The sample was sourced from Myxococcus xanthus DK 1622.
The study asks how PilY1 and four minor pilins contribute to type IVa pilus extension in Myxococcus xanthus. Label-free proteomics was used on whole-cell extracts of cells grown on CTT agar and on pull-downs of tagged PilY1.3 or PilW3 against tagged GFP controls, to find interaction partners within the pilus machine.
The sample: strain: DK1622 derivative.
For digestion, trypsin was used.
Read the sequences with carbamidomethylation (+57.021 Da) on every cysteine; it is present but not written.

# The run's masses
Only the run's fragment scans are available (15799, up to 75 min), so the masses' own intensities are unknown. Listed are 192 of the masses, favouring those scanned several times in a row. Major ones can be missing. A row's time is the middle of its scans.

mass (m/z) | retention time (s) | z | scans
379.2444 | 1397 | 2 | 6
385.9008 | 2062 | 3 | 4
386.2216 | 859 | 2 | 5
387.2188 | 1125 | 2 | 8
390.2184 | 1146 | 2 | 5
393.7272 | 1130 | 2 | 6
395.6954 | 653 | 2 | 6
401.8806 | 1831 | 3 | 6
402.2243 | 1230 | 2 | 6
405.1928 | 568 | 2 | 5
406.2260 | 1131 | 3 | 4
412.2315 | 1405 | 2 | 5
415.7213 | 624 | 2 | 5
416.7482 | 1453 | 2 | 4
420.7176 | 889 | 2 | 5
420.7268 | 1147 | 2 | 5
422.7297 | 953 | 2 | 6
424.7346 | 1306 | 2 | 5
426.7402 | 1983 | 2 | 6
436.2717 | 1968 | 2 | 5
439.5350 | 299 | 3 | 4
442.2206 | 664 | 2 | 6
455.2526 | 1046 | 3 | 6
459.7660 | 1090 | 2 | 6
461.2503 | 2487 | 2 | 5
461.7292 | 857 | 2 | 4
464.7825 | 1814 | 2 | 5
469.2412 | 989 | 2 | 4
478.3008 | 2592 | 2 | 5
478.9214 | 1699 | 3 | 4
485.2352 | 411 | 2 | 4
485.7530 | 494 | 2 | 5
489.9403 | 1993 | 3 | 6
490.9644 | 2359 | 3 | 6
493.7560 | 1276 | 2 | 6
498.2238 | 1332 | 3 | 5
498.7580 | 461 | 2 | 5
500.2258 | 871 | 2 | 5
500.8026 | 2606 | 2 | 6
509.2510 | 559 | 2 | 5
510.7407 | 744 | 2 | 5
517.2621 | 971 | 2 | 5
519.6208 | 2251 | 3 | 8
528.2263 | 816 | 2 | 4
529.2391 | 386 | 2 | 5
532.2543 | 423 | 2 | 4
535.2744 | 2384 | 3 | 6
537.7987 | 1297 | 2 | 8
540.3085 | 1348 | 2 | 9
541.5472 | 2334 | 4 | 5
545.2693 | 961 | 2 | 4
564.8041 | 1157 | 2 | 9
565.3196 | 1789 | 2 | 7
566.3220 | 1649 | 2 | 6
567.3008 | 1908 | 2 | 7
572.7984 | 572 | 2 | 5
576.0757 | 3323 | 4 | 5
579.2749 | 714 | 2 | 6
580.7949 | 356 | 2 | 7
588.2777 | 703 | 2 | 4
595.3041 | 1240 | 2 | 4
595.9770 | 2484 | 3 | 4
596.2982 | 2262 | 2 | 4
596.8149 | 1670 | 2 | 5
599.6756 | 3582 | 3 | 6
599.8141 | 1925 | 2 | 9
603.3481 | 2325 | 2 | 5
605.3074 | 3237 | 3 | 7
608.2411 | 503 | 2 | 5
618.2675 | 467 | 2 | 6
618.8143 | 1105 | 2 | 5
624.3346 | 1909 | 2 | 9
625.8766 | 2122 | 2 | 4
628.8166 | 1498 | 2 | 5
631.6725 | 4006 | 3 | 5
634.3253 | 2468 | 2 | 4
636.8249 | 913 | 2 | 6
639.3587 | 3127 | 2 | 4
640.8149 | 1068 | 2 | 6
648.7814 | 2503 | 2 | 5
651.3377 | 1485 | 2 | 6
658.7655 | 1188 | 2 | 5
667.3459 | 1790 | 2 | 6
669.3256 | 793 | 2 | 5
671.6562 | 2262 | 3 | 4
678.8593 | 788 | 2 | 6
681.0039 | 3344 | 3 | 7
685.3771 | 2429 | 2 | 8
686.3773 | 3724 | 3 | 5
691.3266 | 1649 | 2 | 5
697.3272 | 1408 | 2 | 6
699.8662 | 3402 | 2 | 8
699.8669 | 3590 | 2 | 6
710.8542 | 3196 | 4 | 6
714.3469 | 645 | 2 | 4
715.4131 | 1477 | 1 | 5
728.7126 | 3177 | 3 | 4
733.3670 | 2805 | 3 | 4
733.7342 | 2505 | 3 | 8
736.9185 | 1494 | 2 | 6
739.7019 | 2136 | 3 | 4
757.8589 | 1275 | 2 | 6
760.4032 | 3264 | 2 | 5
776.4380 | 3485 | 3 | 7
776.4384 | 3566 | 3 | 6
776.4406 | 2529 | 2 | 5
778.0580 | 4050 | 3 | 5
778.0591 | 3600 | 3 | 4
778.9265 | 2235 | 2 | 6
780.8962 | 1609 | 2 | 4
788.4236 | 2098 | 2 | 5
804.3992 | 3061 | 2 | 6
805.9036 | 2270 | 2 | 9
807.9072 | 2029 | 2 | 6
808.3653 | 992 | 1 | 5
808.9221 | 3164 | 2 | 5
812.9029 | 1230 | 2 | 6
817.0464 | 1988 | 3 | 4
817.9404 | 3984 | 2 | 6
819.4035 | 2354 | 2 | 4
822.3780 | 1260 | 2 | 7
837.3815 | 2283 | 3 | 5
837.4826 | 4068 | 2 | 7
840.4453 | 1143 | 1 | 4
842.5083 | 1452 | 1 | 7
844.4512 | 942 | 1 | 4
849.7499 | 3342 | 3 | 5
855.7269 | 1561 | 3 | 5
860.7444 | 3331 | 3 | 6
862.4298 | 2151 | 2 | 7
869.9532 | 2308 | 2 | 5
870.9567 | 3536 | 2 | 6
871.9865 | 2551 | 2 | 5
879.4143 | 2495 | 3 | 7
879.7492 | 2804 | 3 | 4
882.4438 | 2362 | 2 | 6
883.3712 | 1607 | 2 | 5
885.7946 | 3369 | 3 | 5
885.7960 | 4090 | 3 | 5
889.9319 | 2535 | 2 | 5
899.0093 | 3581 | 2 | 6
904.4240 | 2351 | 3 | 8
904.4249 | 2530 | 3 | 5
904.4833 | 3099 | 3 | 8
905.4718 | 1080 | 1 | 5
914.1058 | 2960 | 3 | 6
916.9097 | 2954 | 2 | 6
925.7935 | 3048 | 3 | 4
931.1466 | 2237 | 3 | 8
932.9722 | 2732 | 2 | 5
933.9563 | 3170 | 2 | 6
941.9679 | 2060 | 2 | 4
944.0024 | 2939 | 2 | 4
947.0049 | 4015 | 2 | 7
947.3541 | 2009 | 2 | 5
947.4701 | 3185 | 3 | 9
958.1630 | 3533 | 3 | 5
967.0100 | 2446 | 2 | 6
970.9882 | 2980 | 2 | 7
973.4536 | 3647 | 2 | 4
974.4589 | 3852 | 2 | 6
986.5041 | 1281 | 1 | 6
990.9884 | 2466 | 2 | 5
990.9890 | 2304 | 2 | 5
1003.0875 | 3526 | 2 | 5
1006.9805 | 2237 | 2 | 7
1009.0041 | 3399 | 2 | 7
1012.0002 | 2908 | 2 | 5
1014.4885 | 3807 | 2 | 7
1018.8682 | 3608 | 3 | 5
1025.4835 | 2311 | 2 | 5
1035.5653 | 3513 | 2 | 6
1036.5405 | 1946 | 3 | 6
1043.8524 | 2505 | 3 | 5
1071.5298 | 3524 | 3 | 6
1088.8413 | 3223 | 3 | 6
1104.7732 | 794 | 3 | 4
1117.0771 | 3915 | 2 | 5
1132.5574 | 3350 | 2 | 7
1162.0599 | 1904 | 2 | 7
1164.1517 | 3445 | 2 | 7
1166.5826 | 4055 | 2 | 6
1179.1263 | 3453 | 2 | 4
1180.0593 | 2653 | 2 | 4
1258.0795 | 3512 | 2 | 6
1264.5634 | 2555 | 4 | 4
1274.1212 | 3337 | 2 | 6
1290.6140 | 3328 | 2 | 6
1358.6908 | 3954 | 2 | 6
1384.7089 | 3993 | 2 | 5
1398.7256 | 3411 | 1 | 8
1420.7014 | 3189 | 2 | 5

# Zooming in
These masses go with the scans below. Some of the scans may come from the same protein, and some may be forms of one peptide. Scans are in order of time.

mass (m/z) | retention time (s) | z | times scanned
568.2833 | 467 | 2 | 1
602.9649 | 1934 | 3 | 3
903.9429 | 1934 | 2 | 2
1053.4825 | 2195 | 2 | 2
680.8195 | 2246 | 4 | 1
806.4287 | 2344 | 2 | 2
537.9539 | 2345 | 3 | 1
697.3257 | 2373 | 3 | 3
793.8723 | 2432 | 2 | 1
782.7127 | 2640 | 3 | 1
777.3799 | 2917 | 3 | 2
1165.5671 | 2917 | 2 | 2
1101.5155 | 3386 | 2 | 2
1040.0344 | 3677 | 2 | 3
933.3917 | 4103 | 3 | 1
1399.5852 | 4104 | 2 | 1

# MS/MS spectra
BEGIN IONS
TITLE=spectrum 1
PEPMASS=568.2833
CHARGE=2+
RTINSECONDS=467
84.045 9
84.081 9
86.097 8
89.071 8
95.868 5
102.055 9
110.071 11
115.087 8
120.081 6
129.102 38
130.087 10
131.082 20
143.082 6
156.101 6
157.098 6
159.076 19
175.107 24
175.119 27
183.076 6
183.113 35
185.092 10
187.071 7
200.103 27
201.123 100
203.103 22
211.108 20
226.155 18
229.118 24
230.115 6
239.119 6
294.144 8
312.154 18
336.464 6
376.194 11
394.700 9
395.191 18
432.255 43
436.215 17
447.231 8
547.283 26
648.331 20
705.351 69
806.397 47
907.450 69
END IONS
Annotated peaks:
y1: 175.12
y4: 432.26
y5: 547.28
y6: 648.33
y7: 705.35
y8: 806.40
y9: 907.45
b2: 229.12
y8-18^2: 394.70
y8-17^2: 395.19
b2-18: 211.11
b3-18: 312.15
a1: 102.06
a2: 201.12
internal-TG-28: 131.08
internal-TG: 159.08
internal-TT-28: 175.11
internal-TT-18: 185.09
internal-TT: 203.10
Imm-E-18: 84.05
Shortlist: {"EVTTGTDGTVR": "confident"}

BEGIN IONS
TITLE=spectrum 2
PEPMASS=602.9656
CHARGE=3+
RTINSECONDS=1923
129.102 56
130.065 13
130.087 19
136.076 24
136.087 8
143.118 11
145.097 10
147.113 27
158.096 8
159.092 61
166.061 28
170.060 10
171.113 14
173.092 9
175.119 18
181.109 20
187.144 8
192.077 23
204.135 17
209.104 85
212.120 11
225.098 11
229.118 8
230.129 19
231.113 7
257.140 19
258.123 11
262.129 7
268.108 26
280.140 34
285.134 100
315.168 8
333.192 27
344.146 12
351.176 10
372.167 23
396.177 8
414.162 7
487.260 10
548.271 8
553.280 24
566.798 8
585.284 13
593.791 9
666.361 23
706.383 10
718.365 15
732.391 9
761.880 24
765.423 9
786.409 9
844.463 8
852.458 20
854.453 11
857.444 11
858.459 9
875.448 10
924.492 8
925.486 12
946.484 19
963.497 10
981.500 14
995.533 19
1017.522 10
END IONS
Annotated peaks:
y1: 147.11
y2: 333.19
y4: 553.28
y5: 666.36
y6: 765.42
y7: 852.46
y8: 981.50
y12^2: 718.37
y13^2: 761.88
b2: 285.13
b3: 372.17
y1-18: 129.10
y1-17: 130.09
y8-18: 963.50
a2: 257.14
internal-SPND: 414.16
Imm-Y: 136.08
Imm-W: 159.09
Shortlist: {"FHSPNDKESVLGYWK": "confident"}

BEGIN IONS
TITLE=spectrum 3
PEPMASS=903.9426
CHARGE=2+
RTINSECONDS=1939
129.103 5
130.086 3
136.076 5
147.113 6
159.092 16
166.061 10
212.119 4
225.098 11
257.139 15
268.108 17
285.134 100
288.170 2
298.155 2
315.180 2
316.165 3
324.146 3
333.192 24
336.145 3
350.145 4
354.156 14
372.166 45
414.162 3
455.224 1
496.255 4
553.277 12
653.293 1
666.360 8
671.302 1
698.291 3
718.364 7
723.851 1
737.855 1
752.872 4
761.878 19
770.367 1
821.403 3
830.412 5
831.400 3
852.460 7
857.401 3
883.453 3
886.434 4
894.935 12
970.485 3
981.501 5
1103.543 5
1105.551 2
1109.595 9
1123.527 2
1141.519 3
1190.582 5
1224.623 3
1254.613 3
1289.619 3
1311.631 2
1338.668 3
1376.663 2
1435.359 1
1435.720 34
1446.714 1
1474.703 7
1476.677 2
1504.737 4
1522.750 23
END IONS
Same neutral mass as scan 2, at another charge and at about the same time. Recurring here: that scan's y1, y2, y4, y5, y7, y8, y12^2 and y13^2.
Annotated peaks:
y1: 147.11
y2: 333.19
y3: 496.26
y4: 553.28
y5: 666.36
y7: 852.46
y8: 981.50
y9: 1109.60
y10: 1224.62
y11: 1338.67
y12: 1435.72
y12^2: 718.36
y13: 1522.75
y13^2: 761.88
y14^2: 830.41
b2: 285.13
b3: 372.17
b6: 698.29
b10: 1141.52
b11: 1254.61
b12: 1311.63
b13: 1474.70
b13^2: 737.86
y1-18: 129.10
y1-17: 130.09
y2-18: 315.18
y2-17: 316.17
y13-18: 1504.74
y13-18^2: 752.87
y14-18^2: 821.40
b3-18: 354.16
a2: 257.14
prec-18^2: 894.94
internal-HS: 225.10
internal-SPND: 414.16
internal-PNDK: 455.22
internal-PNDKES: 671.30
Imm-Y: 136.08
Imm-W: 159.09
Shortlist: {"FHSPNDKESVLGYWK": "confident"}

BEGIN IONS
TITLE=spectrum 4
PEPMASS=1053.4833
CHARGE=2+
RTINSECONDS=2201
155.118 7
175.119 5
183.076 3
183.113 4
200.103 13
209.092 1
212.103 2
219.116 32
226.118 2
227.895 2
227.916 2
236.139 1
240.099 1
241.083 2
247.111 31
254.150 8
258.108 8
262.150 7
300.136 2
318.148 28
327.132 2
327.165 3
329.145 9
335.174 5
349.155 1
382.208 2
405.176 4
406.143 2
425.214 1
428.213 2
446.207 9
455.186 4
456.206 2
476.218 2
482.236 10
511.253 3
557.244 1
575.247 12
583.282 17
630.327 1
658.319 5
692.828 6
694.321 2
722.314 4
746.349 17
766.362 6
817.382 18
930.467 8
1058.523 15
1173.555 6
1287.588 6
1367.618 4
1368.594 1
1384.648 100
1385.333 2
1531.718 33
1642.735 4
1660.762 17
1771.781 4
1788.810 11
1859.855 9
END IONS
Annotated peaks:
y1: 175.12
y2: 262.15
y3: 425.21
y4: 482.24
y5: 583.28
y6: 746.35
y7: 817.38
y8: 930.47
y9: 1058.52
y10: 1173.56
y11: 1287.59
y12: 1384.65
y12^2: 692.83
y13: 1531.72
y13^2: 766.36
y14: 1660.76
y15: 1788.81
y16: 1859.86
b2: 247.11
b3: 318.15
b4: 446.21
b5: 575.25
b6: 722.31
y12-17: 1367.62
y14-18: 1642.74
y15-17: 1771.78
b2-64: 183.11
b3-64: 254.15
b3-18: 300.14
b4-64: 382.21
b5-64: 511.25
b5-18: 557.24
b6-64: 658.32
a2: 219.12
a6: 694.32
internal-AQ: 200.10
internal-PN: 212.10
internal-QE-18: 240.10
internal-QE: 258.11
internal-PND: 327.13
internal-AQE: 329.15
internal-QEF: 405.18
internal-VAQE: 428.21
internal-PNDQ: 455.19
Shortlist: {"M(+15.99)VAQEFPNDQLAYTGYSR": "confident"}

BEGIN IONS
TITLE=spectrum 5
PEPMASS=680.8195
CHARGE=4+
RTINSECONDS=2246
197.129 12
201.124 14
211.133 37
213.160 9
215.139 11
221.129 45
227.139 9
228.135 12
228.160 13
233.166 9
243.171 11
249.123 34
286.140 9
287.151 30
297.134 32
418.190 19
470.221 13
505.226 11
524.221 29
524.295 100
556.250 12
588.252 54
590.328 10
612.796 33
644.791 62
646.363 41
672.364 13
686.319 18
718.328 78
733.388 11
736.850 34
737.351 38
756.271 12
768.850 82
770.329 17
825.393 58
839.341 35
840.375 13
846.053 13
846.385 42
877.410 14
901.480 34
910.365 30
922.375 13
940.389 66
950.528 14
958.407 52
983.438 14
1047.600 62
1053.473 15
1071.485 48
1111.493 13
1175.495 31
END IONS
Annotated peaks:
y6: 839.34
y8^2: 524.22
y10: 1175.50
y10^2: 588.25
y11^2: 644.79
y12^2: 718.33
y13^2: 768.85
y14^2: 825.39
y22^3: 846.05
b7: 770.33
b9: 958.41
b10: 1071.49
y8-64: 983.44
y10-64: 1111.49
y10-64^2: 556.25
y11-64^2: 612.80
y13-64^2: 736.85
b6-17^2: 297.13
b9-18: 940.39
b10-18: 1053.47
internal-TI-18: 197.13
internal-TI: 215.14
internal-TF-28: 221.13
internal-IN: 228.14
internal-TF: 249.12
y13-64^2 isotope: 737.35
Shortlist: {"AINSSHCSTIITFIGAHACQQM(+15.99)EK": "fairly confident"}

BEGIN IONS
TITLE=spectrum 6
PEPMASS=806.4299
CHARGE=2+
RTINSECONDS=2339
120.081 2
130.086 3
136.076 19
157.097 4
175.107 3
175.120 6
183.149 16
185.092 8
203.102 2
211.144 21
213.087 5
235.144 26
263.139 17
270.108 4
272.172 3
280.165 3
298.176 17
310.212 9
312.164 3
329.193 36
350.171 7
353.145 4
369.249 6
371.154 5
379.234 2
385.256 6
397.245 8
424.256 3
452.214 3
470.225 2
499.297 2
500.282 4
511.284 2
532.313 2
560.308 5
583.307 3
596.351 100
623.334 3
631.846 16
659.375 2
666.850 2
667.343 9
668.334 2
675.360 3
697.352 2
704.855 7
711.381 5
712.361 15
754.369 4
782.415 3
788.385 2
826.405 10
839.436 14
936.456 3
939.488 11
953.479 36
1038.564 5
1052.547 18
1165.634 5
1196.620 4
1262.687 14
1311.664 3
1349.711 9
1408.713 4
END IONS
Annotated peaks:
y1: 175.12
y3: 329.19
y5: 499.30
y6: 596.35
y7: 711.38
y8: 782.42
y9: 839.44
y10: 953.48
y11: 1052.55
y12: 1165.63
y13: 1262.69
y13^2: 631.85
y14: 1349.71
y14^2: 675.36
b2: 263.14
b3: 350.17
b5: 560.31
b6: 659.38
y3-17: 312.16
y10-17: 936.46
y13-17^2: 623.33
y14-17^2: 666.85
a2: 235.14
a5: 532.31
internal-SP-28: 157.10
internal-PL-28: 183.15
internal-SP: 185.09
internal-PL: 211.14
internal-DP: 213.09
internal-DPG: 270.11
internal-SPL-18: 280.17
internal-SPL: 298.18
internal-PLV: 310.21
internal-VSPL: 397.25
internal-PLVN: 424.26
Imm-Y: 136.08
Shortlist: {"YVSPLVNGADPGLPGR": "confident"}
Apparently also in the isolation window: TTPDGTVLNPDDLPR/2 at m/z 805.90, with b2 203.10, y2 272.17, y3 385.26, y4 500.28, y6 712.36, y7 826.41, y8 939.49, y9 1038.56, y11 1196.62, y13 1408.71

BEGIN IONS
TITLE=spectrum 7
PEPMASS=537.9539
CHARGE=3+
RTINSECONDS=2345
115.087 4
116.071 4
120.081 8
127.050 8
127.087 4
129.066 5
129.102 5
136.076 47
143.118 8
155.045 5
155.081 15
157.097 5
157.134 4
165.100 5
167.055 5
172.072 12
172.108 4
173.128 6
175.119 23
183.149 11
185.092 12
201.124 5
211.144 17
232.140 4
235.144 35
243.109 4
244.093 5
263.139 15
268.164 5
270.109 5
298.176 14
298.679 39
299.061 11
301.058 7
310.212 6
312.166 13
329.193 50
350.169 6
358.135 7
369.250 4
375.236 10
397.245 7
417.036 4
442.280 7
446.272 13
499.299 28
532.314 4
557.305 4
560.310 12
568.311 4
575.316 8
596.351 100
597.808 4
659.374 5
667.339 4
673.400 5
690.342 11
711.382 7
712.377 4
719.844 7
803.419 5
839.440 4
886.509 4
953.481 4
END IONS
The same neutral mass as scan 6, at another charge and at about the same time. Recurring here: that scan's b6, y1, y3, y5, y6, y7, y9 and y10.
Annotated peaks:
y1: 175.12
y2: 232.14
y3: 329.19
y3^2: 165.10
y4: 442.28
y5: 499.30
y6: 596.35
y6^2: 298.68
y7: 711.38
y9: 839.44
y10: 953.48
b2: 263.14
b3: 350.17
b5: 560.31
b6: 659.37
y3-17: 312.17
a2: 235.14
a5: 532.31
internal-PG-28: 127.09
internal-GA: 129.07
internal-PG: 155.08
internal-SP-28: 157.10
internal-NG: 172.07
internal-PL-28: 183.15
internal-SP: 185.09
internal-PL: 211.14
internal-NGA: 243.11
internal-GAD: 244.09
internal-PGL: 268.16
internal-DPG: 270.11
internal-SPL: 298.18
internal-PLV: 310.21
internal-NGAD: 358.14
internal-VSPL: 397.25
Imm-Y: 136.08
Shortlist: {"YVSPLVNGADPGLPGR": "confident"}

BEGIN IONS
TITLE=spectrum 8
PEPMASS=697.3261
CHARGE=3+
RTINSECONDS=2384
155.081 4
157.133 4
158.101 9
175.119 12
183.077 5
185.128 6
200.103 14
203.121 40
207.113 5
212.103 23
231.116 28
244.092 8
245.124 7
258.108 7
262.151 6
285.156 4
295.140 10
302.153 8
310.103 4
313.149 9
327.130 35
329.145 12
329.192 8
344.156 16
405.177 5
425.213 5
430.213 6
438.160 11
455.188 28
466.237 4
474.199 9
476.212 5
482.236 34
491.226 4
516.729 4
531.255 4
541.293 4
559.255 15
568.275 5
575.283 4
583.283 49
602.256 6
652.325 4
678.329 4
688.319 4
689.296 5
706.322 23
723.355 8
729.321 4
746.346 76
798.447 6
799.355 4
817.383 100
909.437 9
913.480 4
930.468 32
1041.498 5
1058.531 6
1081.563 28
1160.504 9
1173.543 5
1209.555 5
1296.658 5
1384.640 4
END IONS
Relative to scan 4, this peptide measures about 16.00 Da lighter. The peaks in common include that scan's y4, y5, y6, y7, y8, y9, y10 and y12. Shifted by that mass: scan 4's b2 to 231.12, b3 to 302.15, b4 to 430.21, b5 to 559.26, b6 to 706.32.
Annotated peaks:
y1: 175.12
y2: 262.15
y3: 425.21
y4: 482.24
y5: 583.28
y6: 746.35
y7: 817.38
y8: 930.47
y9: 1058.53
y10: 1173.54
y12: 1384.64
b2: 231.12
b3: 302.15
b4: 430.21
b5: 559.26
b6: 706.32
b10: 1160.50
y2-17: 245.12
y6-17: 729.32
y9-17: 1041.50
b6-18: 688.32
b6-17: 689.30
a2: 203.12
a6: 678.33
internal-LA-28: 157.13
internal-LA: 185.13
internal-AQ: 200.10
internal-PN: 212.10
internal-DQ: 244.09
internal-QE: 258.11
internal-PND: 327.13
internal-AQE: 329.15
internal-QEF: 405.18
internal-PNDQ: 455.19
internal-FPND: 474.20
internal-AQEF: 476.21
internal-PNDQL: 568.28
Shortlist: {"MVAQEFPNDQLAYTGYSR": "confident"}

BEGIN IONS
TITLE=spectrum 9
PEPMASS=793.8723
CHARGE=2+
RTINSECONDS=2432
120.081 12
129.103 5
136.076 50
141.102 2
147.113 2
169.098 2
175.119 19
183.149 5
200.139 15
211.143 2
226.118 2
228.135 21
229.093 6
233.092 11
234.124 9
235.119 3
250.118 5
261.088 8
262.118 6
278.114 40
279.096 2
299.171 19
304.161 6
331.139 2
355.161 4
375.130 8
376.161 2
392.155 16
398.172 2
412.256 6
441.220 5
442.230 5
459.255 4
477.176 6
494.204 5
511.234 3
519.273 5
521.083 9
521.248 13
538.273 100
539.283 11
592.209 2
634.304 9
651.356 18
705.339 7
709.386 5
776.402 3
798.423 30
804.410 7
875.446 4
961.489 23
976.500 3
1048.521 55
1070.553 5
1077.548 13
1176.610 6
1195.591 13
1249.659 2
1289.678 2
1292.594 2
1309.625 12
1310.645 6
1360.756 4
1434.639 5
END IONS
Annotated peaks:
y1: 175.12
y2: 304.16
y3: 441.22
y4: 538.27
y5: 651.36
y6: 798.42
y7: 961.49
y8: 1048.52
y9: 1195.59
y10: 1309.63
b2: 278.11
b3: 392.16
y4-17: 521.25
y10-17: 1292.59
b2-17: 261.09
b3-17: 375.13
a2: 250.12
internal-IP-28: 183.15
internal-IP: 211.14
internal-NN: 229.09
internal-NF-28: 234.12
internal-PH: 235.12
internal-NF: 262.12
internal-NNF: 376.16
internal-FSY: 398.17
Imm-F: 120.08
Imm-Y: 136.08
Shortlist: {"YNNFSYFIPHER": "confident"}

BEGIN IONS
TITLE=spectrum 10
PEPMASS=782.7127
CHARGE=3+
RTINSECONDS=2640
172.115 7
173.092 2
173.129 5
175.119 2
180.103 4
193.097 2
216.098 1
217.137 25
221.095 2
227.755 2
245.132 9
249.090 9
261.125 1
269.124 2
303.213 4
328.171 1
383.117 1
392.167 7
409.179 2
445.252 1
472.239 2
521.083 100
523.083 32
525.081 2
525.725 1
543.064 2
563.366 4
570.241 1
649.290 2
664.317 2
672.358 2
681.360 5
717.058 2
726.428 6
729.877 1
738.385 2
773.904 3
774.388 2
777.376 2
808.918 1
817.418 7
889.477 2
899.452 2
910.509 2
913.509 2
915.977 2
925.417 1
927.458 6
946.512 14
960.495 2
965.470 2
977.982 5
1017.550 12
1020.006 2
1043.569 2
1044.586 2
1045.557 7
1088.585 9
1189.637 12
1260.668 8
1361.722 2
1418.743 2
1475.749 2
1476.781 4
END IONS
Annotated peaks:
y2: 303.21
y4: 563.37
y5: 726.43
y6^2: 445.25
y7: 946.51
y8: 1017.55
y9: 1088.59
y10: 1189.64
y11: 1260.67
y12: 1361.72
y12^2: 681.36
y13: 1418.74
y14: 1475.75
y14^2: 738.39
y15^2: 773.90
y16^2: 817.42
y18^2: 927.46
y19^2: 977.98
b2: 245.13
b3: 392.17
y12-18^2: 672.36
y14-17^2: 729.88
b3-64: 328.17
a2: 217.14
internal-TA: 173.09
internal-SAG: 216.10
internal-M(+15.99)T-28: 221.10
internal-M(+15.99)T: 249.09
internal-LM(+15.99): 261.13
Shortlist: {"MLM(+15.99)TGYSAGGTATAAGYYFLRK": "leaning", "M(+15.99)LMTGYSAGGTATAAGYYFLRK": "doubtful"}
The site of the modification is ambiguous.

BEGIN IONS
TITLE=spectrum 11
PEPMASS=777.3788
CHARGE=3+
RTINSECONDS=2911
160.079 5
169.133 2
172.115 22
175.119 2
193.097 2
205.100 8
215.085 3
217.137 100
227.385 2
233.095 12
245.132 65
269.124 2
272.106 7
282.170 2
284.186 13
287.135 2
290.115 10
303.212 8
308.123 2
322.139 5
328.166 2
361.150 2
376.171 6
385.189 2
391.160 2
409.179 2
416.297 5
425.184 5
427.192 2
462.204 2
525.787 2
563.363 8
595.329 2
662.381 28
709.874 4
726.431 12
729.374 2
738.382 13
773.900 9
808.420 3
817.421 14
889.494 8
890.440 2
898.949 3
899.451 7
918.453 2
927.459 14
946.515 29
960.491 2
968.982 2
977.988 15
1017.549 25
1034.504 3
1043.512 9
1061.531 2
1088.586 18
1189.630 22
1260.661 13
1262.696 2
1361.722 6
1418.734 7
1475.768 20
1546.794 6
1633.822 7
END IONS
Annotated peaks:
y2: 303.21
y3: 416.30
y4: 563.36
y5: 726.43
y6: 889.49
y7: 946.52
y8: 1017.55
y9: 1088.59
y10: 1189.63
y10^2: 595.33
y11: 1260.66
y12: 1361.72
y13: 1418.73
y13^2: 709.87
y14: 1475.77
y14^2: 738.38
y15: 1546.79
y15^2: 773.90
y16: 1633.82
y16^2: 817.42
y17^2: 898.95
y18^2: 927.46
y19^2: 977.99
y20^2: 1043.51
b2: 245.13
b3: 376.17
y14-18^2: 729.37
y16-18^2: 808.42
y17-17^2: 890.44
y18-18^2: 918.45
y19-18^2: 968.98
y20-18^2: 1034.50
a2: 217.14
internal-MT-28: 205.10
internal-MT-18: 215.09
internal-MT: 233.10
internal-MTG-18: 272.11
internal-AGGT: 287.14
internal-MTG: 290.12
internal-GYS: 308.12
internal-TGY: 322.14
Shortlist: {"MLMTGYSAGGTATAAGYYFLRK": "confident"}

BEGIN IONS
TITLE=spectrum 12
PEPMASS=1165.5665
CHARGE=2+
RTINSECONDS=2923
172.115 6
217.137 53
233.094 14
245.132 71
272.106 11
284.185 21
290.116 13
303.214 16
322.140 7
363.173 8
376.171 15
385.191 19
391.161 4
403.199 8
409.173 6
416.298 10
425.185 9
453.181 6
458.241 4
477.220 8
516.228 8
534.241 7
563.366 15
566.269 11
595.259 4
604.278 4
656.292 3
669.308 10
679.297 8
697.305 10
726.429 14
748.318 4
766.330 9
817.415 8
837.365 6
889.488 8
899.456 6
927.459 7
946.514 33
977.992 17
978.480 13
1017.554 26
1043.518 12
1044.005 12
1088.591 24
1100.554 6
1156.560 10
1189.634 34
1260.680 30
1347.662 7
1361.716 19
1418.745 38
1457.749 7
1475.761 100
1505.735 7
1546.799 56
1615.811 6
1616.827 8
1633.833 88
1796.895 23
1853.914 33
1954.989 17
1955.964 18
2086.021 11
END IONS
The same neutral mass as scan 11, at another charge and at about the same time. Recurring here: that scan's y13, y14, y15, y16, y16^2, y18^2, y19^2 and y20^2.
Annotated peaks:
y2: 303.21
y3: 416.30
y4: 563.37
y5: 726.43
y6: 889.49
y7: 946.51
y8: 1017.55
y9: 1088.59
y10: 1189.63
y11: 1260.68
y12: 1361.72
y13: 1418.75
y14: 1475.76
y15: 1546.80
y16: 1633.83
y16^2: 817.42
y17: 1796.90
y18: 1853.91
y18^2: 927.46
y19^2: 977.99
y20: 2086.02
y20^2: 1043.52
b2: 245.13
b3: 376.17
b4: 477.22
b5: 534.24
b6: 697.31
y14-18: 1457.75
y16-18: 1615.81
b5-18: 516.23
b6-18: 679.30
b7-18: 766.33
b8-18: 837.37
a2: 217.14
a6: 669.31
prec-18^2: 1156.56
internal-MT: 233.09
internal-MTG-18: 272.11
internal-MTG: 290.12
internal-TGY: 322.14
internal-LMTG: 403.20
internal-TGYS: 409.17
internal-MTGY: 453.18
y16-18 isotope: 1616.83
Shortlist: {"MLMTGYSAGGTATAAGYYFLRK": "confident"}

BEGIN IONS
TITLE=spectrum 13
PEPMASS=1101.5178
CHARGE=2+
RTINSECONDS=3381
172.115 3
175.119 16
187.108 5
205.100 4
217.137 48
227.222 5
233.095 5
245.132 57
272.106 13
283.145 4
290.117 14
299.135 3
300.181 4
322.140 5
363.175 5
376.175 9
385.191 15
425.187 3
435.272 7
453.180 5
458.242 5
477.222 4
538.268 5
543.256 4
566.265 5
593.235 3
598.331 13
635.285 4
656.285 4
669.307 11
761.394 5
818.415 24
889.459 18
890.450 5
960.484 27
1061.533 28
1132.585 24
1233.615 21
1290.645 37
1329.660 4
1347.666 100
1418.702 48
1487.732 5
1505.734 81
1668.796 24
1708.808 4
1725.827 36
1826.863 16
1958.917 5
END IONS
Relative to scan 11, this peptide measures about 128.09 Da lighter. Recurring here: that scan's b2 and b3. Moved by the same mass: that scan's y2 to 175.12 (y1 here), y4 to 435.27 (y3 here), y5 to 598.33 (y4 here), y6 to 761.39 (y5 here), y7 to 818.42 (y6 here).
Annotated peaks:
y1: 175.12
y3: 435.27
y4: 598.33
y5: 761.39
y6: 818.42
y7: 889.46
y8: 960.48
y9: 1061.53
y10: 1132.59
y11: 1233.62
y12: 1290.65
y13: 1347.67
y14: 1418.70
y15: 1505.73
y16: 1668.80
y17: 1725.83
y18: 1826.86
b2: 245.13
b3: 376.18
b4: 477.22
y13-18: 1329.66
y15-18: 1487.73
y17-17: 1708.81
a2: 217.14
internal-MT-28: 205.10
internal-MT: 233.10
internal-MTG-18: 272.11
internal-MTG: 290.12
internal-TGY: 322.14
internal-MTGY: 453.18
Shortlist: {"MLMTGYSAGGTATAAGYYFLR": "confident"}

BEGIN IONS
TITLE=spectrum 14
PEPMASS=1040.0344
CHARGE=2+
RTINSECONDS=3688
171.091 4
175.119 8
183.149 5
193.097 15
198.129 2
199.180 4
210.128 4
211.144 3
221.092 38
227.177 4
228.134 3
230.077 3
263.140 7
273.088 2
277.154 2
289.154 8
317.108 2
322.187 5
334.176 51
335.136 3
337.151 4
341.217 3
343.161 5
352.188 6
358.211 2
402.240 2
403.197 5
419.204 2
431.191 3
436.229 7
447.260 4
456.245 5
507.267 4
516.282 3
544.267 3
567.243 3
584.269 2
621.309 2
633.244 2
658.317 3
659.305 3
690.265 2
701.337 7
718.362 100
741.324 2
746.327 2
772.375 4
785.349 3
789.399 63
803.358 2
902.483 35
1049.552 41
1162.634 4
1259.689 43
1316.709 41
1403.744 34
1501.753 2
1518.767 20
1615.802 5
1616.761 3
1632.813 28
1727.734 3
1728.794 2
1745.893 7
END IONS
Annotated peaks:
y1: 175.12
y2: 322.19
y3: 436.23
y4: 507.27
y5: 621.31
y6: 718.36
y7: 789.40
y8: 902.48
y9: 1049.55
y10: 1162.63
y11: 1259.69
y12: 1316.71
y13: 1403.74
y14: 1518.77
y15: 1632.81
y16: 1745.89
b2: 221.09
b3: 334.18
b4: 447.26
y3-17: 419.20
y6-17: 701.34
y7-17: 772.38
y14-17: 1501.75
b6-18: 658.32
b6-17: 659.31
b8-17: 803.36
a2: 193.10
internal-PI-28: 183.15
internal-LL-28: 199.18
internal-PI: 211.14
internal-LL: 227.18
internal-LN: 228.13
internal-ND: 230.08
internal-YL: 277.15
internal-NDS: 317.11
internal-LLN: 341.22
internal-LND: 343.16
internal-PIF: 358.21
internal-LLND: 456.25
Shortlist: {"GYLLNDSGPIFLAPNANFR": "confident"}

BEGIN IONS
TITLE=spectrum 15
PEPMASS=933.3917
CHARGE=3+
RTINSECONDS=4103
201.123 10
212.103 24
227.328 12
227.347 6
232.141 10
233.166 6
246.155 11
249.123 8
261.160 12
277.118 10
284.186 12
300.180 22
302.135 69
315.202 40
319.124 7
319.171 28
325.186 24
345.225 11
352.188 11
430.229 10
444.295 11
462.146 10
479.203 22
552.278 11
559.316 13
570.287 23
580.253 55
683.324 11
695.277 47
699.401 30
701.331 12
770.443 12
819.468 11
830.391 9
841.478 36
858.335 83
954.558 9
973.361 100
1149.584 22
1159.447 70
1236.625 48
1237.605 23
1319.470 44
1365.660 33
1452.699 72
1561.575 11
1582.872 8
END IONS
Annotated peaks:
y2: 232.14
y3: 319.17
y4: 479.20
y5: 580.25
y6: 695.28
y7: 858.34
y8: 973.36
y9: 1159.45
y10: 1319.47
y14: 1561.58
b6: 570.29
b7: 701.33
b11: 1237.61
b6-18: 552.28
b7-18: 683.32
b8-18: 830.39
internal-PN: 212.10
internal-FL-28: 233.17
internal-FE-28: 249.12
internal-FL: 261.16
internal-FE: 277.12
internal-PNL: 325.19
internal-CWD: 462.15
Shortlist: {"TGSPNLMFLFEGGGACWDYDTCSGR": "confident"}
Apparently also in the isolation window: SVDISESSNEFLDVVAR/2 at m/z 933.96, with y2 246.16, b3 302.14, y3 345.23, y4 444.30, y5 559.32, y7 819.47, y10 1149.58, y11 1236.63, y12 1365.66, y13 1452.70

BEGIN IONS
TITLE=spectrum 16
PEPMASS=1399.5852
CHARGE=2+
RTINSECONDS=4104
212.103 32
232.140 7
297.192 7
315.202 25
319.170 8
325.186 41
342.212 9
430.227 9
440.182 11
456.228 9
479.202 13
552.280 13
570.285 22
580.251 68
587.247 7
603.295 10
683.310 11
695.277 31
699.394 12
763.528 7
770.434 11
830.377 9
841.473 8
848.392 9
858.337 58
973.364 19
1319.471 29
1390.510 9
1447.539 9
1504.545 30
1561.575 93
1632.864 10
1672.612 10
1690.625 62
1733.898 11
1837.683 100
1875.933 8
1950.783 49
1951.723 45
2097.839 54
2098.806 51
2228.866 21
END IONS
The same neutral mass as scan 15, in a different charge state and at about the same time. Recurring here: scan 15's y3, y4, y5, y6, y7, y8, y10 and y14.
Annotated peaks:
y2: 232.14
y3: 319.17
y4: 479.20
y5: 580.25
y6: 695.28
y7: 858.34
y8: 973.36
y10: 1319.47
y11: 1390.51
y12: 1447.54
y13: 1504.55
y14: 1561.58
y15: 1690.63
y16: 1837.68
y17: 1950.78
y18: 2097.84
y19: 2228.87
b6: 570.29
b8: 848.39
y15-18: 1672.61
b5-17: 440.18
b6-18: 552.28
b7-18: 683.31
b8-18: 830.38
internal-PN: 212.10
internal-PNL: 325.19
internal-PNLM: 456.23
internal-PNLMF: 603.30
Shortlist: {"TGSPNLMFLFEGGGACWDYDTCSGR": "confident"}

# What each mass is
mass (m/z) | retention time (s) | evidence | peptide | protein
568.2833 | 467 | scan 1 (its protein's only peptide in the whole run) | EVTTGTDGTVR | Uncharacterized protein (Q1D411) (rests on one peptide)
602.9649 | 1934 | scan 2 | FHSPNDKESVLGYWK | Pectinacetylesterase (Q1D145)
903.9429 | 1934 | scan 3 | FHSPNDKESVLGYWK | Pectinacetylesterase (Q1D145)
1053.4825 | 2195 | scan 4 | M(+15.99)VAQEFPNDQLAYTGYSR | Pectinacetylesterase (Q1D145)
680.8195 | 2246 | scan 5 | AINSSHCSTIITFIGAHACQQM(+15.99)EK | Pectinacetylesterase (Q1D145)
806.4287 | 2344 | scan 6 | YVSPLVNGADPGLPGR | Pectinacetylesterase (Q1D145)
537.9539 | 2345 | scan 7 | YVSPLVNGADPGLPGR | Pectinacetylesterase (Q1D145)
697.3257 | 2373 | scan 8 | MVAQEFPNDQLAYTGYSR | Pectinacetylesterase (Q1D145)
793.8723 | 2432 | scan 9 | YNNFSYFIPHER | Pectinacetylesterase (Q1D145)
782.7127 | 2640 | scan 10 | MLM(+15.99)TGYSAGGTATAAGYYFLRK (site uncertain) | Pectinacetylesterase (Q1D145)
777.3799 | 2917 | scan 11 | MLMTGYSAGGTATAAGYYFLRK | Pectinacetylesterase (Q1D145)
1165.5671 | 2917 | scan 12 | MLMTGYSAGGTATAAGYYFLRK | Pectinacetylesterase (Q1D145)
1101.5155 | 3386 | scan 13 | MLMTGYSAGGTATAAGYYFLR | Pectinacetylesterase (Q1D145)
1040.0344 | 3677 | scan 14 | GYLLNDSGPIFLAPNANFR | Pectinacetylesterase (Q1D145)
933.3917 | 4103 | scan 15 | TGSPNLMFLFEGGGACWDYDTCSGR | Pectinacetylesterase (Q1D145)
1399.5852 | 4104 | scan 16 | TGSPNLMFLFEGGGACWDYDTCSGR | Pectinacetylesterase (Q1D145)

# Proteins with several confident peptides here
- Scans 2, 3, 4, 5, 6, 7, 8, 9, 10, 11, 12, 13, 14, 15 and 16: 9 peptides of Pectinacetylesterase (MXAN_5485, Q1D145). These scans cover residues 64-88, 112-127, 195-216, 223-241, 277-294, 306-320 and 333-368 of its 436 residues.